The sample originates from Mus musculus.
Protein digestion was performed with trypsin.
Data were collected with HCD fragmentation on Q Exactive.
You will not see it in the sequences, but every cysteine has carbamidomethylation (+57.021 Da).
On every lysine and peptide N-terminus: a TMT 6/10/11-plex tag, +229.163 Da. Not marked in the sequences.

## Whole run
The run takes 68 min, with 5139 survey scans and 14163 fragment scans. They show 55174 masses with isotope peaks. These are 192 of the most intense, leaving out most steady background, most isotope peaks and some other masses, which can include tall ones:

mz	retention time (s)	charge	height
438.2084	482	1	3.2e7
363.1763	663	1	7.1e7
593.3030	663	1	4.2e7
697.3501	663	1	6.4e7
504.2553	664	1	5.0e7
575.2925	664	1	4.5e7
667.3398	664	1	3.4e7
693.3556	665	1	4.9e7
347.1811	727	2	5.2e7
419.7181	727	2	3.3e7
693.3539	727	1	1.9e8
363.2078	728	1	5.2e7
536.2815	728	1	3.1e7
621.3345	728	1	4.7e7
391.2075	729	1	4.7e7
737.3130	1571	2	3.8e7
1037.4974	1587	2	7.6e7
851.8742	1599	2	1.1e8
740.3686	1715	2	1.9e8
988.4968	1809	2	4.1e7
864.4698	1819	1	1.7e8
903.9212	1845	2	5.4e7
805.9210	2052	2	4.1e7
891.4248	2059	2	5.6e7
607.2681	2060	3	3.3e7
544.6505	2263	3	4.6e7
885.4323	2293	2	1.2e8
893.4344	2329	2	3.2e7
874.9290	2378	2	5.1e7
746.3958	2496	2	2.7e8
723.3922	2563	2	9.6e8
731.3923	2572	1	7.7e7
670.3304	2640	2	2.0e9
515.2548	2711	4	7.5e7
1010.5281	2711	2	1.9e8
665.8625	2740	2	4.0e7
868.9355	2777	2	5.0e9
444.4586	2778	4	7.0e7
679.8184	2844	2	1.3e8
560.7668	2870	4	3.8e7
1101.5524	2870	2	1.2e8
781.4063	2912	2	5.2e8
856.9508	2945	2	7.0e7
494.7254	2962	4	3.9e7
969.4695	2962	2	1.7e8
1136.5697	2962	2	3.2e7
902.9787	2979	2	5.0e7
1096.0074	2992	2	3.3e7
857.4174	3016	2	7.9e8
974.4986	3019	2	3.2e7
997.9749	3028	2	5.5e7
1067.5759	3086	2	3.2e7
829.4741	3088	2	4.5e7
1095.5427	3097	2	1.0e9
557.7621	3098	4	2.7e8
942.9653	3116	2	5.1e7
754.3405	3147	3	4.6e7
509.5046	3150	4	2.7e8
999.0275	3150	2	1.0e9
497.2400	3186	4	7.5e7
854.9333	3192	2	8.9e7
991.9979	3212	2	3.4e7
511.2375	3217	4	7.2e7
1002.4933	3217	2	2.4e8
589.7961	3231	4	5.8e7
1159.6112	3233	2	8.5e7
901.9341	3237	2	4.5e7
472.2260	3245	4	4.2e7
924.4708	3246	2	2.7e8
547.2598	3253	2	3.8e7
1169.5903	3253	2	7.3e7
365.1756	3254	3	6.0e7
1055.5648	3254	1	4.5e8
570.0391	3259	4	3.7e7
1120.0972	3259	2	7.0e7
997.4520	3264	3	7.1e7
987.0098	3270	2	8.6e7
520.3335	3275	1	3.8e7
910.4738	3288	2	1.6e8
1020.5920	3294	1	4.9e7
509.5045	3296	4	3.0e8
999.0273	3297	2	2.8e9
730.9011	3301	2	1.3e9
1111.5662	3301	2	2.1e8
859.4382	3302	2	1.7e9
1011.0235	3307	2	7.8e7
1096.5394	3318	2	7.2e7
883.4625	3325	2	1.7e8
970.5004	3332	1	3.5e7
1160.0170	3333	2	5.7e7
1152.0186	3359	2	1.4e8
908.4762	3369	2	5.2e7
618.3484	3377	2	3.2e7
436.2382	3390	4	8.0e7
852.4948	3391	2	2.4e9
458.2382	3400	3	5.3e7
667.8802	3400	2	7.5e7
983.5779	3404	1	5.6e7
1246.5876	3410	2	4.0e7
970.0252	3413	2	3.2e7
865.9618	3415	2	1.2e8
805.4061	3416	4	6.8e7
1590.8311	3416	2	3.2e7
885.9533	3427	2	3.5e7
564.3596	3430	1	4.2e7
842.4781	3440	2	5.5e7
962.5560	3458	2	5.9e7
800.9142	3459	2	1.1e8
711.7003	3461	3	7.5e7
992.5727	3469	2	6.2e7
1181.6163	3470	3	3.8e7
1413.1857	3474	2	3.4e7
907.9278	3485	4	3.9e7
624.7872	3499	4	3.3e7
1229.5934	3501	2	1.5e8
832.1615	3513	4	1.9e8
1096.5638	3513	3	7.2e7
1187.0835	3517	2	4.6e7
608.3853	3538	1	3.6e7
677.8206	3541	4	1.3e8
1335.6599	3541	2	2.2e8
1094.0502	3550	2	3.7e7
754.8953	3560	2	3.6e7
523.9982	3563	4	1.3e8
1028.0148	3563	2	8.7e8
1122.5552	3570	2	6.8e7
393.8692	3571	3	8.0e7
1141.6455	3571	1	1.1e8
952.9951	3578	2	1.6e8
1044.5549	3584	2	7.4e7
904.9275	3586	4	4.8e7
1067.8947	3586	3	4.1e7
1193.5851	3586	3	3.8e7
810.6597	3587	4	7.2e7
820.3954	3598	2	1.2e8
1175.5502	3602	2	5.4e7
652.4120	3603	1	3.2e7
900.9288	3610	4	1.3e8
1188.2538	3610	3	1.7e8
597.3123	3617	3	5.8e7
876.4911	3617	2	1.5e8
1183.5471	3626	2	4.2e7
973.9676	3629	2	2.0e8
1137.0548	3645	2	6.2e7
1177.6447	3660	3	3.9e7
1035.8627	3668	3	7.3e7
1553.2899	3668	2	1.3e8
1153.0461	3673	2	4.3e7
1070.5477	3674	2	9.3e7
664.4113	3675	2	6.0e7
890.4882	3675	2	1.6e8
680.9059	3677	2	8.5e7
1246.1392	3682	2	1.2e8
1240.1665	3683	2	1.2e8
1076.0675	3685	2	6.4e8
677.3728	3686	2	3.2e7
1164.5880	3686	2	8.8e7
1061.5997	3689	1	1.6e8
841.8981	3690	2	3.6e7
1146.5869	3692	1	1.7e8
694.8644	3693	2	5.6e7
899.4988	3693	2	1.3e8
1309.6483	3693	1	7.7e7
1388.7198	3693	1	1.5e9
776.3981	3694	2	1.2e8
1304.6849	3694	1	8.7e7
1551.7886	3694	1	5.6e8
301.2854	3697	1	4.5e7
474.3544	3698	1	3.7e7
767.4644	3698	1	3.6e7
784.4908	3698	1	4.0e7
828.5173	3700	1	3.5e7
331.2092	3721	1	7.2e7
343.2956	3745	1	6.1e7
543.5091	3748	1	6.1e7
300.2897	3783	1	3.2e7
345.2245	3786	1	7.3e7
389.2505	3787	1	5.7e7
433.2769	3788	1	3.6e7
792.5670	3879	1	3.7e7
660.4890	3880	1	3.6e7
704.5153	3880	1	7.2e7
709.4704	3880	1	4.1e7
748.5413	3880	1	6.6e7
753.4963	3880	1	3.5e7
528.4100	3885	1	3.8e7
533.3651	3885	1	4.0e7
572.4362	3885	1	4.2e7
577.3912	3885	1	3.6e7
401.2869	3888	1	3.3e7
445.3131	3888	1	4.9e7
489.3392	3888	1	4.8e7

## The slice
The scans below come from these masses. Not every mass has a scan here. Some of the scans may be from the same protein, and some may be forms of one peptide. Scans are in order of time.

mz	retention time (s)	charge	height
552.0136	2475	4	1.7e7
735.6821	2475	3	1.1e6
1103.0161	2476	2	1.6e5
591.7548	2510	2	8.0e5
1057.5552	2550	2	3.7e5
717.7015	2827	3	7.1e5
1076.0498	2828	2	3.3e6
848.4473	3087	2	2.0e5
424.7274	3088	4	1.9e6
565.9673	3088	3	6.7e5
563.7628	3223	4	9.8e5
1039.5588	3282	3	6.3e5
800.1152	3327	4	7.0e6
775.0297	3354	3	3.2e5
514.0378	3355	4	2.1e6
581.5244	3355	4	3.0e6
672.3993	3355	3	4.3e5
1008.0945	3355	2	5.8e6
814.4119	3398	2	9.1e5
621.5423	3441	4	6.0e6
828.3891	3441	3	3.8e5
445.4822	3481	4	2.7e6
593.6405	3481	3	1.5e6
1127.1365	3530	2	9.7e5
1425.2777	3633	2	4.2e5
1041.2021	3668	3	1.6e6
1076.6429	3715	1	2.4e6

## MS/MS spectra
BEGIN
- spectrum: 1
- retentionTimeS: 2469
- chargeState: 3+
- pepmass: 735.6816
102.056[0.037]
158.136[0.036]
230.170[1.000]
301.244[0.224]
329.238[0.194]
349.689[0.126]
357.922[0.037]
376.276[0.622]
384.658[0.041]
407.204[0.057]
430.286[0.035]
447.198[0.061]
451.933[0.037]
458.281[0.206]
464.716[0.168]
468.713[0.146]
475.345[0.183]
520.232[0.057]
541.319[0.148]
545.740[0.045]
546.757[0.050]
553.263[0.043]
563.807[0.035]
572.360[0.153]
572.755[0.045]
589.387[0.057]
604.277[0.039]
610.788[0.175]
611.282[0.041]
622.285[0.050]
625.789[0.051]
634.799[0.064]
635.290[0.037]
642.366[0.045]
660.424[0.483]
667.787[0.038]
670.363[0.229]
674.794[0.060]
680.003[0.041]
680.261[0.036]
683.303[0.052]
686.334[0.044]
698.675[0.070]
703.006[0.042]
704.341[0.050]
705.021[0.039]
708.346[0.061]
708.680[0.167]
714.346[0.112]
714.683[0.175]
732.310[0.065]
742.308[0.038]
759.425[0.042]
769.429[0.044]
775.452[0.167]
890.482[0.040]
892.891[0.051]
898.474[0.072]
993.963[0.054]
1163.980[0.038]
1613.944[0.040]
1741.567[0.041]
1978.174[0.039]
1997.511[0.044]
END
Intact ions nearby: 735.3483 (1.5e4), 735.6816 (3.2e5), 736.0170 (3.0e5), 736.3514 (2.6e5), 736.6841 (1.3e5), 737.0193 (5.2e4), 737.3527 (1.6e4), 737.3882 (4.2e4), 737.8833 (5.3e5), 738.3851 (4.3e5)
Explained peaks:
376.276	y1 +K
475.345	y2 +V
589.387	y3 +N
660.424	y4 +A
775.452	y5 +D
464.716	y6(2+) +D(ca)
572.755	y8(2+) +SE
622.285	y9(2+) +V
329.238	b1 +V
458.281	b2 +E
572.360	y3-17
520.232	y7-18(2+)
541.319	b3-64
670.363	b4-64
769.429	b5-64
898.474	b6-64
301.244	a1
430.286	a2
714.346	precursor-64(3+)
102.056	imm E
230.170	intact tag
714.683	precursor-64(3+) 13C
ID: VEM(ox)EVEVSEDDANVK plus a calcium ion in place of two protons (+37.947 Da), site not determined
Reliability: 0.90
Next best: none close

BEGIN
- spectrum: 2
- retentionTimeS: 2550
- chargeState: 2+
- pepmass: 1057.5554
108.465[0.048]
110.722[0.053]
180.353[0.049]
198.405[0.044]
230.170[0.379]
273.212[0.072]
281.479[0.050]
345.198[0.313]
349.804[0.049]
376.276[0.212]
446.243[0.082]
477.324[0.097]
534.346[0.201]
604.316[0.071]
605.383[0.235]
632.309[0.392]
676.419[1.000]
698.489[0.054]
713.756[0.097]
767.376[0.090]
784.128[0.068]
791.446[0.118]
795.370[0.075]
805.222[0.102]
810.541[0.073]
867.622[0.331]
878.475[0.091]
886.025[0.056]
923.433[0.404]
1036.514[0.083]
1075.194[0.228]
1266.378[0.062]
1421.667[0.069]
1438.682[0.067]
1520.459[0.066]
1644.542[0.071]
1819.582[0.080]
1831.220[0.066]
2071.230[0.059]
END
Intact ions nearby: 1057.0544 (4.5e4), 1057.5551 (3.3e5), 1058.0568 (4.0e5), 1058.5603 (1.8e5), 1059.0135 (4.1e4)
Explained peaks:
376.276	y1 +K
477.324	y2 +T
534.346	y3 +G
605.383	y4 +A
676.419	y5 +A
791.446	y6 +N(deam)
878.475	y7 +S
345.198	b1 +D
446.243	b2 +T
632.309	b4 +GE
795.370	b5 +Y
923.433	b6 +Q
1036.514	b7 +L
1438.682	b11
1421.667	b11-17
604.316	a4
767.376	a5
230.170	intact tag
ID: DTGEYQLTVSN(deam)AAGTK
Reliability: 0.99
Next best: none close

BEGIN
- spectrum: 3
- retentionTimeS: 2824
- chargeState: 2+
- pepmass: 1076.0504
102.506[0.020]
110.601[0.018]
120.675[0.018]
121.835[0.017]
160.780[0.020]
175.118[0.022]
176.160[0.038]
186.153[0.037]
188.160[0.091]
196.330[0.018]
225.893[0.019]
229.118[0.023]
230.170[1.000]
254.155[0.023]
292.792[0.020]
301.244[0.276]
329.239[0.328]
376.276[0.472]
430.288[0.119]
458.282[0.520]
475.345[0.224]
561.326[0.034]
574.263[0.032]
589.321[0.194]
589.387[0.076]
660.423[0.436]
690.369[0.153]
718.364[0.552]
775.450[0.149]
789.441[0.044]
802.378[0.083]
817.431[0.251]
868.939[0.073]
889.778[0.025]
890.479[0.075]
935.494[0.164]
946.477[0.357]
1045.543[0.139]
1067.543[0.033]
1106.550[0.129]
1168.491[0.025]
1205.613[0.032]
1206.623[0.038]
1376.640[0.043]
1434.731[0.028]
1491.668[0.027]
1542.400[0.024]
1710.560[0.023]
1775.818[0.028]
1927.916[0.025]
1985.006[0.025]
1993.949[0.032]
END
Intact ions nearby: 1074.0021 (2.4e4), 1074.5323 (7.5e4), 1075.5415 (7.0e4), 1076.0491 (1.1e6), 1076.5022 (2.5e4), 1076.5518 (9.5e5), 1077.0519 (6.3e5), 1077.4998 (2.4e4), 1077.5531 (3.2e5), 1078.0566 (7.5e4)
Against scan 1, the neutral mass is about 53.94 Da lighter. Shared peaks include that scan's b1, b2, y1, y2, y3, y4 and y5.
Explained peaks:
376.276	y1 +K
475.345	y2 +V
589.387	y3 +N
660.423	y4 +A
775.450	y5 +D
890.479	y6 +D
1106.550	y8 +SE
1205.613	y9 +V
329.239	b1 +V
458.282	b2 +E
589.321	b3 +M
718.364	b4 +E
817.431	b5 +V
946.477	b6 +E
1045.543	b7 +V
1376.640	b10 +SED
1491.668	b11 +D
1775.818	b14 +ANV
301.244	a1
430.288	a2
561.326	a3
690.369	a4
789.441	a5
1067.543	precursor-17(2+)
229.118	internal EV
230.170	intact tag
1206.623	y9 13C
ID: VEMEVEVSEDDANVK
Reliability: 0.99
Next best: none close

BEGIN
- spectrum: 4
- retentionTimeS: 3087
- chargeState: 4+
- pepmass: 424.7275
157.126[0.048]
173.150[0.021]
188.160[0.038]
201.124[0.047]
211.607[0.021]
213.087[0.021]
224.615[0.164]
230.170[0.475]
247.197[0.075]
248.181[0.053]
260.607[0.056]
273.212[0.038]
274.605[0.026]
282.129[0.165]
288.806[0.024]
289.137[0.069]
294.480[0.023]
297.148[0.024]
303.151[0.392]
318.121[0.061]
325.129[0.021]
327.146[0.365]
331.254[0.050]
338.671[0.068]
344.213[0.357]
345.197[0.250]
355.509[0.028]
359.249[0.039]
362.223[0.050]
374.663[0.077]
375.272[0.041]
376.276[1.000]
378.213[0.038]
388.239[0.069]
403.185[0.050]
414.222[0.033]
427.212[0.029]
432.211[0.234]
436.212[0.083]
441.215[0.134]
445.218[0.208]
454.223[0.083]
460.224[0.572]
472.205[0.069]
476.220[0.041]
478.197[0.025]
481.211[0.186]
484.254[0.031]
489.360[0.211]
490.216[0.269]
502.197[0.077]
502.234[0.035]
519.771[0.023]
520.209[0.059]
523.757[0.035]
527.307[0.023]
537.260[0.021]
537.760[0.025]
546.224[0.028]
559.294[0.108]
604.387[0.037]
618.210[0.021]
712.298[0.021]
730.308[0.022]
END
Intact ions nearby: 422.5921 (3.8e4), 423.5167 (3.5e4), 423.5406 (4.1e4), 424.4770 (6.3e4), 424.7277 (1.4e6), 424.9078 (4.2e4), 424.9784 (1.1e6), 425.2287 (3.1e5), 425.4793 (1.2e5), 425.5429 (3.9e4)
Explained peaks:
376.276	y1 +K
489.360	y2 +L
604.387	y3 +D
484.254	y6(2+) +PD(ca)L
519.771	y7(2+) +A
345.197	b1 +D
460.224	b2 +D
559.294	b3 +V
359.249	y1-17
427.212	y5-17(2+)
230.170	intact tag
ID: DDVVAPDLDLK and a calcium ion in place of two protons (+37.947 Da), position not fixed by the fragments
Reliability: 0.90
Next best: none close

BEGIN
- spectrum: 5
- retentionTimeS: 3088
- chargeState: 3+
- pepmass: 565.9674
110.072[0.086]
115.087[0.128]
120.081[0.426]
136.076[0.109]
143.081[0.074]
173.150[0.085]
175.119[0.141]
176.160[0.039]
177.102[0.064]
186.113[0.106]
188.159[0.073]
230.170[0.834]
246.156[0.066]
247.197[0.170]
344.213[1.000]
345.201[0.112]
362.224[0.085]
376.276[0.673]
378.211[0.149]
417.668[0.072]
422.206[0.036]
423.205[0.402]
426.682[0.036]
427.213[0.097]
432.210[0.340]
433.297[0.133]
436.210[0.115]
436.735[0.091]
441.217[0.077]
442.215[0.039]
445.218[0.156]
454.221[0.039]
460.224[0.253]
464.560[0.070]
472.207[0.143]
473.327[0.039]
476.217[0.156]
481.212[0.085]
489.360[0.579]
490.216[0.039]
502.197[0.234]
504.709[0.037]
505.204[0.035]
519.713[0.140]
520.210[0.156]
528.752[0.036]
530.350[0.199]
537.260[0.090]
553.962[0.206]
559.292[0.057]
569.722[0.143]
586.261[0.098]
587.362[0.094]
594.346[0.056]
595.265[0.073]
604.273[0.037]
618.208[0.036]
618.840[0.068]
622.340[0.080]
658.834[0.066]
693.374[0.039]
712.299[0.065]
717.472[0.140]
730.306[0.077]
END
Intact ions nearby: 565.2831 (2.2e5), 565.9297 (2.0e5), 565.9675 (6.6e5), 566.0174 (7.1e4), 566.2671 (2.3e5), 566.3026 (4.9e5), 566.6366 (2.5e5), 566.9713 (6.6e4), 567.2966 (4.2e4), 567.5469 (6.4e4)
The same neutral mass as scan 4, in a different charge state and at about the same time. Recurring here: that scan's b1, b2, b3, y1 and y2.
Explained peaks:
376.276	y1 +K
489.360	y2 +L
717.472	y4 +LD
618.840	y9(2+)
345.201	b1 +D
460.224	b2 +D
559.292	b3 +V
587.362	y3-17
427.213	y5-17(2+)
442.215	b2-18
230.170	intact tag
ID: DDVVAPDLDLK with a calcium ion in place of two protons (+37.947 Da) (unlocalised)
Reliability: 0.90
Next best: none close

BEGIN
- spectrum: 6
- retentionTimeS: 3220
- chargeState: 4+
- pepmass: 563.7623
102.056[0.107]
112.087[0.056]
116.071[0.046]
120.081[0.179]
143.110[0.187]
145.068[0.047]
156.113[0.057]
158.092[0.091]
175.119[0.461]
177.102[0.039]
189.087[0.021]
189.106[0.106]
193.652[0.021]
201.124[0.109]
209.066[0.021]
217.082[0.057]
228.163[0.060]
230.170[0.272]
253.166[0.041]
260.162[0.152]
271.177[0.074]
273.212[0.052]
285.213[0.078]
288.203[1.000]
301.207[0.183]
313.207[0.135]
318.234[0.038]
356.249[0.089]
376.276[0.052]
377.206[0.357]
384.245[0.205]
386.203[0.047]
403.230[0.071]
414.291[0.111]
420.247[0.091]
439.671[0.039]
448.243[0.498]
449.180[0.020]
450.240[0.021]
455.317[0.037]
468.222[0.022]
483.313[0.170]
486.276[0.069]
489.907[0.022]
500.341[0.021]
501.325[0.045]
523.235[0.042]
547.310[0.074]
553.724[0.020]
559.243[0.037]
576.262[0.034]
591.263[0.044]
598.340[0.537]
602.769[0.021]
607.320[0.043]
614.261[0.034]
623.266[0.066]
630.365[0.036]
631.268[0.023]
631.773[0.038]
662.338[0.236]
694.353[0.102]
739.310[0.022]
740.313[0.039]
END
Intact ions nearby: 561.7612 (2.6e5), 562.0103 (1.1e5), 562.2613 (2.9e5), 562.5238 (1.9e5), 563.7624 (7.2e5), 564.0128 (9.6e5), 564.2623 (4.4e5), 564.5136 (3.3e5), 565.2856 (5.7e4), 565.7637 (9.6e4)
Explained peaks:
175.119	y1 +R
288.203	y2 +I
403.230	y3 +D
607.320	y5 +GF
694.353	y6 +S
523.235	y9(2+) +AIE(ca)
631.268	y11(2+) +SE
739.310	y13(2+) +SE
377.206	b1 +M(ox)
448.243	b2 +A
547.310	b3 +V
662.338	b4 +D
158.092	y1-17
271.177	y2-17
386.203	y3-17
384.245	b2-64
483.313	b3-64
598.340	b4-64
420.247	a2
189.087	internal SE-28
201.124	internal IS
217.082	internal SE
102.056	imm E
112.087	imm R-17
120.081	imm F
230.170	intact tag
ID: M(ox)AVDISESEAIESGFDIR and a calcium ion in place of two protons (+37.947 Da), position not fixed by the fragments
Reliability: 0.90
Next best: none close

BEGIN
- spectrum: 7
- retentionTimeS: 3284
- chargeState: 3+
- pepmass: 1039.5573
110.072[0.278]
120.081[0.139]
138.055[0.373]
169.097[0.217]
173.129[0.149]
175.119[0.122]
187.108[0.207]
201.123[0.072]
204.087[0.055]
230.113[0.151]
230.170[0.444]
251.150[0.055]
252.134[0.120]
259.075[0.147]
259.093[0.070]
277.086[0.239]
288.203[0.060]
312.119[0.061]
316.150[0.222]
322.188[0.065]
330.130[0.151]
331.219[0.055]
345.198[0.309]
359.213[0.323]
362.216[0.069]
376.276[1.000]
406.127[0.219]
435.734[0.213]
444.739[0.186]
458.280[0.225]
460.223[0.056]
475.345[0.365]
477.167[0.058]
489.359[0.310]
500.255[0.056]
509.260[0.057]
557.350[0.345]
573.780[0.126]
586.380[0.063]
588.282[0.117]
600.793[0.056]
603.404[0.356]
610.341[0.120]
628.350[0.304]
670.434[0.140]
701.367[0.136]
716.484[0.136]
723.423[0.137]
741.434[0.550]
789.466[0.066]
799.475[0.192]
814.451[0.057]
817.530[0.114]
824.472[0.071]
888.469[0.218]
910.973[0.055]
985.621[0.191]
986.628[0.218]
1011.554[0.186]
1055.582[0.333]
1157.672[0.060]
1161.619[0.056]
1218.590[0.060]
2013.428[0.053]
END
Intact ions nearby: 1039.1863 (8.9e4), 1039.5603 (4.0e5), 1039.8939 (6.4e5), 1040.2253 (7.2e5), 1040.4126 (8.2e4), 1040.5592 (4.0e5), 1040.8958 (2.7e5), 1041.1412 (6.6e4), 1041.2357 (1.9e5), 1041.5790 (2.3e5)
Explained peaks:
376.276	y1 +K
475.345	y2 +V
603.404	y3 +Q
716.484	y4 +L
817.530	y5 +T
985.621	y7 +PA
1157.672	y9 +GD
359.213	b1 +E
628.350	b4 +PAT
741.434	b5 +I
888.469	b6 +M(ox)
586.380	y3-17
610.341	b4-18
723.423	b5-18
824.472	b6-64
331.219	a1
312.119	internal EEA-18
316.150	internal SID
330.130	internal EEA
406.127	internal M(ox)EE
477.167	internal M(ox)EEA
230.170	intact tag
986.628	y7 13C
ID: EPATIM(ox)EEAVSIDVTQGDPATLQVK
Reliability: 0.90
Next best: none close

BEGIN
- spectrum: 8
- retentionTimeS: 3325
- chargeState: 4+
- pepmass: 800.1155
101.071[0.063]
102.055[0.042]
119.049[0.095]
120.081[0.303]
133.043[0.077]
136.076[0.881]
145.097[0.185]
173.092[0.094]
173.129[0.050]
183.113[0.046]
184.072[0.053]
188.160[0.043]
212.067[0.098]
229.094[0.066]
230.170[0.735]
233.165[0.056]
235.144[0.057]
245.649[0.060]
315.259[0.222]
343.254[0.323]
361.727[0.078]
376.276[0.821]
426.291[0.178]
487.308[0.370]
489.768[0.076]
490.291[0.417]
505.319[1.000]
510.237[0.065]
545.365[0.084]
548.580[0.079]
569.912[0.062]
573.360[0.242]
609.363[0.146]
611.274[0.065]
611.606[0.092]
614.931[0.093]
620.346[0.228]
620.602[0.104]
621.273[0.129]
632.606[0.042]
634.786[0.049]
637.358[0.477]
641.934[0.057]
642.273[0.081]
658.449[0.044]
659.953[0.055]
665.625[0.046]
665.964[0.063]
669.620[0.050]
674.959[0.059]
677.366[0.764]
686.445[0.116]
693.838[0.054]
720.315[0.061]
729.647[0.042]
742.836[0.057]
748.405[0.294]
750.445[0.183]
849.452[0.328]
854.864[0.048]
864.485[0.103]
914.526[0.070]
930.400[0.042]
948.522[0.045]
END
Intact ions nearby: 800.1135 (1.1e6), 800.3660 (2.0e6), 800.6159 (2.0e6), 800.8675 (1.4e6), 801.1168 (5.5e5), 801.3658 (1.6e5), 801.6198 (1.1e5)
Explained peaks:
376.276	y1 +K
505.319	y2 +E
620.346	y3 +D
677.366	y4 +G
748.405	y5 +A
849.452	y6 +T
948.522	y7 +V
343.254	b1 +I
490.291	b2 +M(ox)
637.358	b3 +F
750.445	b4 +I
864.485	b5 +N
487.308	y2-18
693.838	y10-17(2+)
426.291	b2-64
573.360	b3-64
686.445	b4-64
914.526	b6-64
315.259	a1
609.363	a3
145.097	internal TA-28
173.092	internal TA
229.094	internal NN
102.055	imm E
120.081	imm F
133.043	imm C(cam)
136.076	imm Y
230.170	intact tag
ID: IM(ox)FINNCSLTDDSEYYVTAGDEK + a calcium ion in place of two protons (+37.947 Da) (site open)
Reliability: 0.90
Next best: none close

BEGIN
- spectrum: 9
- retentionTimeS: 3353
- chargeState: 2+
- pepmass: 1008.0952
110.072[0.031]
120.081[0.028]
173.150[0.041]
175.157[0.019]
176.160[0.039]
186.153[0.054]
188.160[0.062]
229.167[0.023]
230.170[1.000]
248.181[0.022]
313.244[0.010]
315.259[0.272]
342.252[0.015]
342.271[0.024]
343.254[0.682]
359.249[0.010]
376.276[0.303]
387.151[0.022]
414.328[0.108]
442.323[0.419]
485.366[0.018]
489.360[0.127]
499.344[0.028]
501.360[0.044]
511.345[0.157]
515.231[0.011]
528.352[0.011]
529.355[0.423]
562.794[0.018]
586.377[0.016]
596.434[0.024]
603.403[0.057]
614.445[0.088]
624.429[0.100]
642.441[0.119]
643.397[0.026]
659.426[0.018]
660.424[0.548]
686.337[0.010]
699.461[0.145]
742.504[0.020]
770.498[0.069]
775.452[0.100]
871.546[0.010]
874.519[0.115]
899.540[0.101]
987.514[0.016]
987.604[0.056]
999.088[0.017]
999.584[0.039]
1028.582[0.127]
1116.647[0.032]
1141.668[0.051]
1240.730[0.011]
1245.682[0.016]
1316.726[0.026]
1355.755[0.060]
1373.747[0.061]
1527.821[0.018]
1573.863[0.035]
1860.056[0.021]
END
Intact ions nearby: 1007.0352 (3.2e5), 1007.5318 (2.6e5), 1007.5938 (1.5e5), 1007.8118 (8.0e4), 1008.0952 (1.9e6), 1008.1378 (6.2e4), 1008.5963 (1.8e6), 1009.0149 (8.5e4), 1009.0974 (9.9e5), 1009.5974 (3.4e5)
Explained peaks:
376.276	y1 +K
489.360	y2 +L
603.403	y3 +N
660.424	y4 +G
775.452	y5 +D
874.519	y6 +V
987.604	y7 +I
1116.647	y8 +E
1245.682	y9 +E
1316.726	y10 +A
1373.747	y11 +G
1573.863	y13 +SI
343.254	b1 +L
442.323	b2 +V
529.355	b3 +S
642.441	b4 +I
699.461	b5 +G
770.498	b6 +A
899.540	b7 +E
1028.582	b8 +E
1141.668	b9 +I
1240.730	b10 +V
1355.755	b11 +D
359.249	y1-17
586.377	y3-17
643.397	y4-17
511.345	b3-18
624.429	b4-18
315.259	a1
414.328	a2
501.360	a3
614.445	a4
742.504	a6
871.546	a7
999.088	precursor-18(2+)
999.584	precursor-17(2+)
387.151	internal GAEE
230.170	intact tag
ID: LVSIGAEEIVDGNLK
Reliability: 0.99
Next best: none close

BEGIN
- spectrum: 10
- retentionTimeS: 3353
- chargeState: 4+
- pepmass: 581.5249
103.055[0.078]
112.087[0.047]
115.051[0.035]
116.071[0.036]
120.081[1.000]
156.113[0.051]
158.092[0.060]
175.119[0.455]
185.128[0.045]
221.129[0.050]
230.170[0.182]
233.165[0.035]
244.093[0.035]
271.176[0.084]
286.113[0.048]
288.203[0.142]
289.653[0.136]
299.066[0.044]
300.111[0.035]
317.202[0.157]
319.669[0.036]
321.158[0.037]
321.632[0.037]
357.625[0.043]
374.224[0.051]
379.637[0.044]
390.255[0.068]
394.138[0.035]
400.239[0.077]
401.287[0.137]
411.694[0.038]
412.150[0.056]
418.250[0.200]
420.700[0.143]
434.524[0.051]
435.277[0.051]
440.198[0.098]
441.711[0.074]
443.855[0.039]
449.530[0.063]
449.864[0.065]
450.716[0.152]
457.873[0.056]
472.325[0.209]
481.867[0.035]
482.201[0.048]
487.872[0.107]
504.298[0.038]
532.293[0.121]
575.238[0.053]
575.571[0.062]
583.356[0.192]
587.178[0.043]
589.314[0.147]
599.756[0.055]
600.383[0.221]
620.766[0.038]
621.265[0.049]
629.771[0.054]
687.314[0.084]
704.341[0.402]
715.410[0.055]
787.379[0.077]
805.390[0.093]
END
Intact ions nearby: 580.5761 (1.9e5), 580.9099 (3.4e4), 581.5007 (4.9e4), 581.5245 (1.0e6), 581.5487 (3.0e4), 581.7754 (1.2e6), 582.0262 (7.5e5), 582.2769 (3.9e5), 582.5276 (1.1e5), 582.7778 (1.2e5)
Explained peaks:
175.119	y1 +R
288.203	y2 +L
401.287	y3 +L
472.325	y4 +A
600.383	y5 +Q
450.716	y7(2+) +FD(ca)
629.771	y11(2+)
317.202	b1 +S
418.250	b2 +T
532.293	b3 +N
589.314	b4 +G
704.341	b5 +D
805.390	b6 +T
158.092	y1-17
271.176	y2-17
583.356	y5-17
441.711	y7-18(2+)
620.766	y11-18(2+)
621.265	y11-17(2+)
400.239	b2-18
687.314	b5-17
787.379	b6-18
390.255	a2
504.298	a3
115.051	internal GG
185.128	internal AL
244.093	internal GGE
112.087	imm R-17
120.081	imm F
230.170	intact tag
ID: STNGDTFLGGEDFDQALLR with a calcium ion in place of two protons (+37.947 Da); the site is not settled
Reliability: 0.90
Next best: none close

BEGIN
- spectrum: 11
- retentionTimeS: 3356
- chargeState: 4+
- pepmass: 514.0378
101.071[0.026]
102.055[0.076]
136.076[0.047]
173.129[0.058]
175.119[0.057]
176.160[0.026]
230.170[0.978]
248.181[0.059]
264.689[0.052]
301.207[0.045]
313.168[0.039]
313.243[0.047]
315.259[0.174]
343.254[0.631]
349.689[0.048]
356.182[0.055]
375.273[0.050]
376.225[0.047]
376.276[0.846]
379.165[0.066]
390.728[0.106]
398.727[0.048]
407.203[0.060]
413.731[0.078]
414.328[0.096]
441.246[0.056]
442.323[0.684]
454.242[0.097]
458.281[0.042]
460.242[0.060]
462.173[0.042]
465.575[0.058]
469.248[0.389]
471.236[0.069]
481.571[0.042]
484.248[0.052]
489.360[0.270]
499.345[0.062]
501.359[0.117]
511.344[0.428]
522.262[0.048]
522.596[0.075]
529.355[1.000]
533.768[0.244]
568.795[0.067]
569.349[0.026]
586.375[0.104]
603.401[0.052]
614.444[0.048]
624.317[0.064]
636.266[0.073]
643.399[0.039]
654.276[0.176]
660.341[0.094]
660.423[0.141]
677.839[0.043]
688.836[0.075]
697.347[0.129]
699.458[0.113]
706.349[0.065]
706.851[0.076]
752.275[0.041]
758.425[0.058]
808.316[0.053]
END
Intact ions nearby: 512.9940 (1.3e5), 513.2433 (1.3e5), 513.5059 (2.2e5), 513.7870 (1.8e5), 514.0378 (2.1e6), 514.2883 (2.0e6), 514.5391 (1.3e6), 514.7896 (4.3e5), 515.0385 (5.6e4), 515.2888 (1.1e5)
Against scan 9, this peptide measures about 37.95 Da heavier. Shared peaks include that scan's b1, b2, b3, b5, y1, y2, y3 and y4.
Explained peaks:
376.276	y1 +K
489.360	y2 +L
603.401	y3 +N
660.423	y4 +G
677.839	y10(2+)
706.349	y11(2+) +G
343.254	b1 +L
442.323	b2 +V
529.355	b3 +S
699.458	b5 +IG
586.375	y3-17
643.399	y4-17
758.425	y5-17
697.347	y11-18(2+)
511.344	b3-18
315.259	a1
414.328	a2
501.359	a3
102.055	imm E
230.170	intact tag
706.851	y11(2+) 13C
ID: LVSIGAEEIVDGNLK + a calcium ion in place of two protons (+37.947 Da) (site open)
Reliability: 0.90
Next best: none close

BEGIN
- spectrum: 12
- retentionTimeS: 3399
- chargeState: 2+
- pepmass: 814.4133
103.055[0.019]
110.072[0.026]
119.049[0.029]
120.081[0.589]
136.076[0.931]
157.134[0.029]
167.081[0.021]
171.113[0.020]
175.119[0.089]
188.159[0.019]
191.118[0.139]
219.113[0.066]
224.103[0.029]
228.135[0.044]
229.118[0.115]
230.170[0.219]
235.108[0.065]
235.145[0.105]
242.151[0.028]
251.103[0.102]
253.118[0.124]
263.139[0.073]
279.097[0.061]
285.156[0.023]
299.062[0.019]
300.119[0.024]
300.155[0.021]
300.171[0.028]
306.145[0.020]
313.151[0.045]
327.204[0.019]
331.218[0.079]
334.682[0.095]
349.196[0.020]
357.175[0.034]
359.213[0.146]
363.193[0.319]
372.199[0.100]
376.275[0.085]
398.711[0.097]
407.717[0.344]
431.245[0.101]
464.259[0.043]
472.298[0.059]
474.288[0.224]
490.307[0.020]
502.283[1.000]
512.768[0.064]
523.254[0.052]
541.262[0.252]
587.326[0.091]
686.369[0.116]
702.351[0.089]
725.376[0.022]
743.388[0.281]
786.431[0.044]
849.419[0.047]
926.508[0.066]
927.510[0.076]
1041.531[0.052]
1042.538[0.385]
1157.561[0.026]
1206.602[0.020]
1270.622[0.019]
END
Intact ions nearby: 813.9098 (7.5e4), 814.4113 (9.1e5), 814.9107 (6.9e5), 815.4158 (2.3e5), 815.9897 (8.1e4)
Explained peaks:
253.118	y2 +FS
431.245	b3 +GSG
502.283	b4 +A
686.369	b6 +PS
743.388	b7 +G
927.510	b9 +AL
1042.538	b10 +D
235.108	y2-18
306.145	y3-18
725.376	b7-18
474.288	a4
171.113	internal VA
191.118	internal AF-28
219.113	internal AF
229.118	internal LD
235.145	internal YV-28
242.151	internal GAL
251.103	internal DY-28
263.139	internal YV
279.097	internal DY
300.155	internal ALD
313.151	internal SGAP
357.175	internal GALD
541.262	internal PSGALD
120.081	imm F
136.076	imm Y
230.170	intact tag
ID: GSGAPSGALDYVAFS
Reliability: 0.99
Next best: none close

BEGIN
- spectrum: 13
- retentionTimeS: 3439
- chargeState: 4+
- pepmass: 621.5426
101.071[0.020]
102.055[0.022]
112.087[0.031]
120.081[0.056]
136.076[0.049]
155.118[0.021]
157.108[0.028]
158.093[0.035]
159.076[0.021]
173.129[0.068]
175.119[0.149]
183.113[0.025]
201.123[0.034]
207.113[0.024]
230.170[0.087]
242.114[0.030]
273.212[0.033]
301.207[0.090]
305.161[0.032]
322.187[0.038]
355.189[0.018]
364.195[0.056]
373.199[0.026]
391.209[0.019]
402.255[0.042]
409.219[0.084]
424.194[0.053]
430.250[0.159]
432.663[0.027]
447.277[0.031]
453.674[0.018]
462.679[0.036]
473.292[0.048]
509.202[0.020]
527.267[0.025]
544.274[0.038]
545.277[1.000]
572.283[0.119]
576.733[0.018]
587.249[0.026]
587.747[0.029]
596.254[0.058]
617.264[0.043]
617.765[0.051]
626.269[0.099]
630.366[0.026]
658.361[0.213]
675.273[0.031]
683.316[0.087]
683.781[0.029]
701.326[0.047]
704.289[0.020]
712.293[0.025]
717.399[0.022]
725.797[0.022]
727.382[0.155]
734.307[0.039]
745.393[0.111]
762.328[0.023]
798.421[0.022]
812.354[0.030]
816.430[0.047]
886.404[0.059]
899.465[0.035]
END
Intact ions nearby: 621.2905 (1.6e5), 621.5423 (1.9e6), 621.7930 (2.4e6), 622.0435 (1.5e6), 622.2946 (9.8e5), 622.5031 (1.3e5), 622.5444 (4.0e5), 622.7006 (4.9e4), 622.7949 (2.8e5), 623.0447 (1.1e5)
Explained peaks:
175.119	y1 +R
322.187	y2 +F
409.219	y3 +S
572.283	y4 +Y
701.326	y5 +E
886.404	y7 +GQ
576.733	y9(2+) +VE(ca)
626.269	y10(2+) +V
683.781	y11(2+) +D
734.307	y12(2+) +T
301.207	b1 +A
430.250	b2 +E
545.277	b3 +D
658.361	b4 +L
745.393	b5 +S
816.430	b6 +A
157.108	y1-18
158.093	y1-17
305.161	y2-17
391.209	y3-18
683.316	y5-18
812.354	y6-17
617.264	y10-18(2+)
675.273	y11-17(2+)
725.797	y12-17(2+)
527.267	b3-18
727.382	b5-18
798.421	b6-18
899.465	b7-18
273.212	a1
402.255	a2
630.366	a4
717.399	a5
159.076	internal SA
173.129	internal LS-28
183.113	internal LS-18
201.123	internal LS
101.071	imm Q
102.055	imm E
112.087	imm R-17
120.081	imm F
136.076	imm Y
230.170	intact tag
617.765	y10-18(2+) 13C
ID: AEDLSATVTDVVEGQEYSFR + a calcium ion in place of two protons (+37.947 Da) (site open)
Reliability: 0.90
Next best: none close

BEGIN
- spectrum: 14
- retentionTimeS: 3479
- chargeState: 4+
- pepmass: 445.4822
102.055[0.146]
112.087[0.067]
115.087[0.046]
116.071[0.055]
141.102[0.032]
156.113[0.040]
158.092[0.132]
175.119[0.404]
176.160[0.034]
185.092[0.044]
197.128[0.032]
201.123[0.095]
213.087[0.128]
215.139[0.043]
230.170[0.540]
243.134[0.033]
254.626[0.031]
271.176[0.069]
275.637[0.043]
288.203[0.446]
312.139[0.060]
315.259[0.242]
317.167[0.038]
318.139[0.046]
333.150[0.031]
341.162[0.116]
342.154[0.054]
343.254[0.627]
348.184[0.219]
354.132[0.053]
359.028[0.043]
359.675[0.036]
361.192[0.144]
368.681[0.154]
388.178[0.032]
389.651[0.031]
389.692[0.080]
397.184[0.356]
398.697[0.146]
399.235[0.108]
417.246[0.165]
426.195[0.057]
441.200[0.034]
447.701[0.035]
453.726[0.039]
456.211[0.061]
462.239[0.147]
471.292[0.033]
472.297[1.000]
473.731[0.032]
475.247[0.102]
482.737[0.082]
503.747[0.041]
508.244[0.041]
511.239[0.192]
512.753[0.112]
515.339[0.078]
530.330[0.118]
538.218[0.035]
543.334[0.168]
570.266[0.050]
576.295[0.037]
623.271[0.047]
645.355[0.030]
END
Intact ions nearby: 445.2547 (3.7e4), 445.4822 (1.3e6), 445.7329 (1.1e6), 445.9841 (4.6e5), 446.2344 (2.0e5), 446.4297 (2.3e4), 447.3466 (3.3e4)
Explained peaks:
175.119	y1 +R
288.203	y2 +L
417.246	y3 +E
530.330	y4 +L
645.355	y5 +D
456.211	y7(2+) +D(ca)L
512.753	y8(2+) +I
570.266	y9(2+) +D
343.254	b1 +L
472.297	b2 +E
543.334	b3 +A
158.092	y1-17
271.176	y2-17
399.235	y3-18
447.701	y7-17(2+)
503.747	y8-18(2+)
315.259	a1
515.339	a3
185.092	internal PD-28
213.087	internal PD
215.139	internal LE-28
243.134	internal LE
102.055	imm E
112.087	imm R-17
230.170	intact tag
ID: LEAPDIDLDLELR + a calcium ion in place of two protons (+37.947 Da) (site open)
Reliability: 0.90
Next best: none close

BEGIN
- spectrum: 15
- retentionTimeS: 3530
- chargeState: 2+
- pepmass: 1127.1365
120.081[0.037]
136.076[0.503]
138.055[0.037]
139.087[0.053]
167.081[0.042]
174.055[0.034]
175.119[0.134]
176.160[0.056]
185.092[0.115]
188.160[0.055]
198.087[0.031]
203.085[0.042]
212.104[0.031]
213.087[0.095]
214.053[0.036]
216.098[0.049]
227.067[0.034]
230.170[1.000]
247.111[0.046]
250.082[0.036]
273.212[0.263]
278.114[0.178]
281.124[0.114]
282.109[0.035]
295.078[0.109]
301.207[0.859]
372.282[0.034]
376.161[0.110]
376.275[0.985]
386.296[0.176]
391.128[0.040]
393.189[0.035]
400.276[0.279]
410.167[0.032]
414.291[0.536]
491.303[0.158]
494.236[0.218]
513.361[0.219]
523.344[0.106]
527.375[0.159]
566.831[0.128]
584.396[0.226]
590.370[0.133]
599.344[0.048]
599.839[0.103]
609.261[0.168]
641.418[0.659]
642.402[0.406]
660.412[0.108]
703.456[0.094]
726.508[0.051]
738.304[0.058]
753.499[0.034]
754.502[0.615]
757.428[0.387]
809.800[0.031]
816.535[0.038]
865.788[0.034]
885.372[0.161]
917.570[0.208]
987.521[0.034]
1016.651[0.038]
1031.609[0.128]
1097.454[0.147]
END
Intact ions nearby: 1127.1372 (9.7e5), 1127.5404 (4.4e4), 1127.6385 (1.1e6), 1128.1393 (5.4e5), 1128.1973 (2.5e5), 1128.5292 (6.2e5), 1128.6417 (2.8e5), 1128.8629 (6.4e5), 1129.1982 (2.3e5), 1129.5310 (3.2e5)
Explained peaks:
376.275	y1 +K
491.303	y2 +D
590.370	y3 +V
703.456	y4 +I
816.535	y5 +L
1016.651	y7 +SL
301.207	b1 +A
414.291	b2 +I
527.375	b3 +I
642.402	b4 +D
757.428	b5 +N(deam)
987.521	b7 +TE
273.212	a1
386.296	a2
136.076	imm Y
230.170	intact tag
ID: AIIDN(deam)TESYSLLIVDK
Reliability: 0.99
Next best: none close

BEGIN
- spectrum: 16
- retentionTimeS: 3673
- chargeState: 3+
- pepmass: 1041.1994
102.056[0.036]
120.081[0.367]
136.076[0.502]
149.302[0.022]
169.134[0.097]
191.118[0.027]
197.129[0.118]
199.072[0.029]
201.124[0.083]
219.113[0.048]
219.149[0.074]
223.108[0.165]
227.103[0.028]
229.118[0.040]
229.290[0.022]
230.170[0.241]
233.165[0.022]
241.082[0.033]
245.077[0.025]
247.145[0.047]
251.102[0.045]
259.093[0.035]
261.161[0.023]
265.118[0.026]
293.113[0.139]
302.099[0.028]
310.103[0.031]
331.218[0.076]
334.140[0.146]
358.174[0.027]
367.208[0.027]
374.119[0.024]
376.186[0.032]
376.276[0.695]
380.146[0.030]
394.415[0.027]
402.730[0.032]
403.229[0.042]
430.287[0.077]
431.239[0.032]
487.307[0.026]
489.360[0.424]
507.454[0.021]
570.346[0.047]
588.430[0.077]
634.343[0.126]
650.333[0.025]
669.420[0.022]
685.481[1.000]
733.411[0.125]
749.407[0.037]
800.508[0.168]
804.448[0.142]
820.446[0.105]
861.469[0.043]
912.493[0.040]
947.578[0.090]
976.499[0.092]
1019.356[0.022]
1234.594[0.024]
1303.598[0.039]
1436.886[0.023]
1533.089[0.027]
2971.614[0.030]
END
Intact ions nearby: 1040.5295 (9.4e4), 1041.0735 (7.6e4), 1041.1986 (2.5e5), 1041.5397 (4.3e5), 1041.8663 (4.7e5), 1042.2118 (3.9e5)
Explained peaks:
376.276	y1 +K
489.360	y2 +I
588.430	y3 +V
685.481	y4 +P
800.508	y5 +D
947.578	y6 +F
331.218	b1 +T
430.287	b2 +V
487.307	b3 +G
650.333	b4 +M(diox)
749.407	b5 +V
820.446	b6 +A
169.134	internal PV-28
191.118	internal FA-28
197.129	internal PV
201.124	internal EV-28
219.113	internal FA
219.149	internal VF-28
223.108	internal SY-28
229.118	internal EV
233.165	internal LF-28
241.082	internal EE-18
245.077	internal DE
247.145	internal VF
251.102	internal SY
259.093	internal EE
261.161	internal LF
265.118	internal YE-28
293.113	internal YE
302.099	internal GDE
334.140	internal M(diox)VA
358.174	internal EVF-18
374.119	internal DEE
376.186	internal EVF
380.146	internal ESY
102.056	imm E
120.081	imm F
136.076	imm Y
230.170	intact tag
ID: TVGM(diox)VAGDEESYEVFADLFDPVIK
Reliability: 0.90
Next best: none close

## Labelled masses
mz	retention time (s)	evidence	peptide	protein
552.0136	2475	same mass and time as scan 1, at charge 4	VEM(ox)EVEVSEDDANVK with a calcium ion in place of two protons (+37.947 Da) (unlocalised)	Mybpc1
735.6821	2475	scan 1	VEM(ox)EVEVSEDDANVK and a calcium ion in place of two protons (+37.947 Da), position not fixed by the fragments	Mybpc1
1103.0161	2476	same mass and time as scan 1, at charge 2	VEM(ox)EVEVSEDDANVK and a calcium ion in place of two protons (+37.947 Da), position not fixed by the fragments	Mybpc1
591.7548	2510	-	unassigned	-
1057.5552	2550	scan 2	DTGEYQLTVSN(deam)AAGTK	Ttn
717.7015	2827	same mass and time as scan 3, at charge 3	VEMEVEVSEDDANVK	Mybpc1
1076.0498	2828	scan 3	VEMEVEVSEDDANVK	Mybpc1
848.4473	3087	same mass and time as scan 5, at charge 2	DDVVAPDLDLK plus a calcium ion in place of two protons (+37.947 Da), site not determined	Ttn
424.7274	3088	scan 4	DDVVAPDLDLK with a calcium ion in place of two protons (+37.947 Da) (unlocalised)	Ttn
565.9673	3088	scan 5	DDVVAPDLDLK and a calcium ion in place of two protons (+37.947 Da), position not fixed by the fragments	Ttn
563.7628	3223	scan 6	M(ox)AVDISESEAIESGFDIR, carrying a calcium ion in place of two protons (+37.947 Da) at an undetermined site	Ttn
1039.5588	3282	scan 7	EPATIM(ox)EEAVSIDVTQGDPATLQVK	Ttn
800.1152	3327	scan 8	IM(ox)FINNCSLTDDSEYYVTAGDEK plus a calcium ion in place of two protons (+37.947 Da), site not determined	Mybpc1
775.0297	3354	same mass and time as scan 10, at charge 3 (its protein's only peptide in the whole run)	STNGDTFLGGEDFDQALLR + a calcium ion in place of two protons (+37.947 Da) (site open)	Hspa9 (rests on one peptide)
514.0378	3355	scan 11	LVSIGAEEIVDGNLK + a calcium ion in place of two protons (+37.947 Da) (site open)	Actn3
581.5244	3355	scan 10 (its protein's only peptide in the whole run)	STNGDTFLGGEDFDQALLR with a calcium ion in place of two protons (+37.947 Da) (unlocalised)	Hspa9 (rests on one peptide)
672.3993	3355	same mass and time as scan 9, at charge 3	LVSIGAEEIVDGNLK	Actn3
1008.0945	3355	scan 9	LVSIGAEEIVDGNLK	Actn3
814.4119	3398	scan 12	GSGAPSGALDYVAFS	Actn3
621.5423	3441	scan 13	AEDLSATVTDVVEGQEYSFR + a calcium ion in place of two protons (+37.947 Da) (site open)	Ttn
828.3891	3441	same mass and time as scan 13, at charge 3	AEDLSATVTDVVEGQEYSFR with a calcium ion in place of two protons (+37.947 Da); the site is not settled	Ttn
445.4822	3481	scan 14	LEAPDIDLDLELR plus a calcium ion in place of two protons (+37.947 Da), site not determined	Ttn
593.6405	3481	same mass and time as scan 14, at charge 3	LEAPDIDLDLELR + a calcium ion in place of two protons (+37.947 Da) (site open)	Ttn
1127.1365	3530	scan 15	AIIDN(deam)TESYSLLIVDK	Ttn
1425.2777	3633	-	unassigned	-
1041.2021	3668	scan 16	TVGM(diox)VAGDEESYEVFADLFDPVIK	Ckmt2
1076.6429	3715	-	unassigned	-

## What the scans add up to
- Scans 1, 3 and 8: 2 peptides of Myosin-binding protein C, slow-type (Mybpc1, Q6P6L5). These scans cover residues 309-331 and 360-374 of its 1124 residues.
- Scans 2, 4, 5, 6, 7, 13, 14 and 15: 7 peptides of Titin (Ttn, A2ASS6). These scans cover residues 1281-1298, 5465-5489, 15034-15053, 19366-19381, 21764-21774, 24726-24738 and 31280-31295 of its 35213 residues.
- Scans 9, 11 and 12: 2 peptides of Alpha-actinin-3 (Actn3, O88990). These scans cover residues 120-134 and 877-891 of its 900 residues.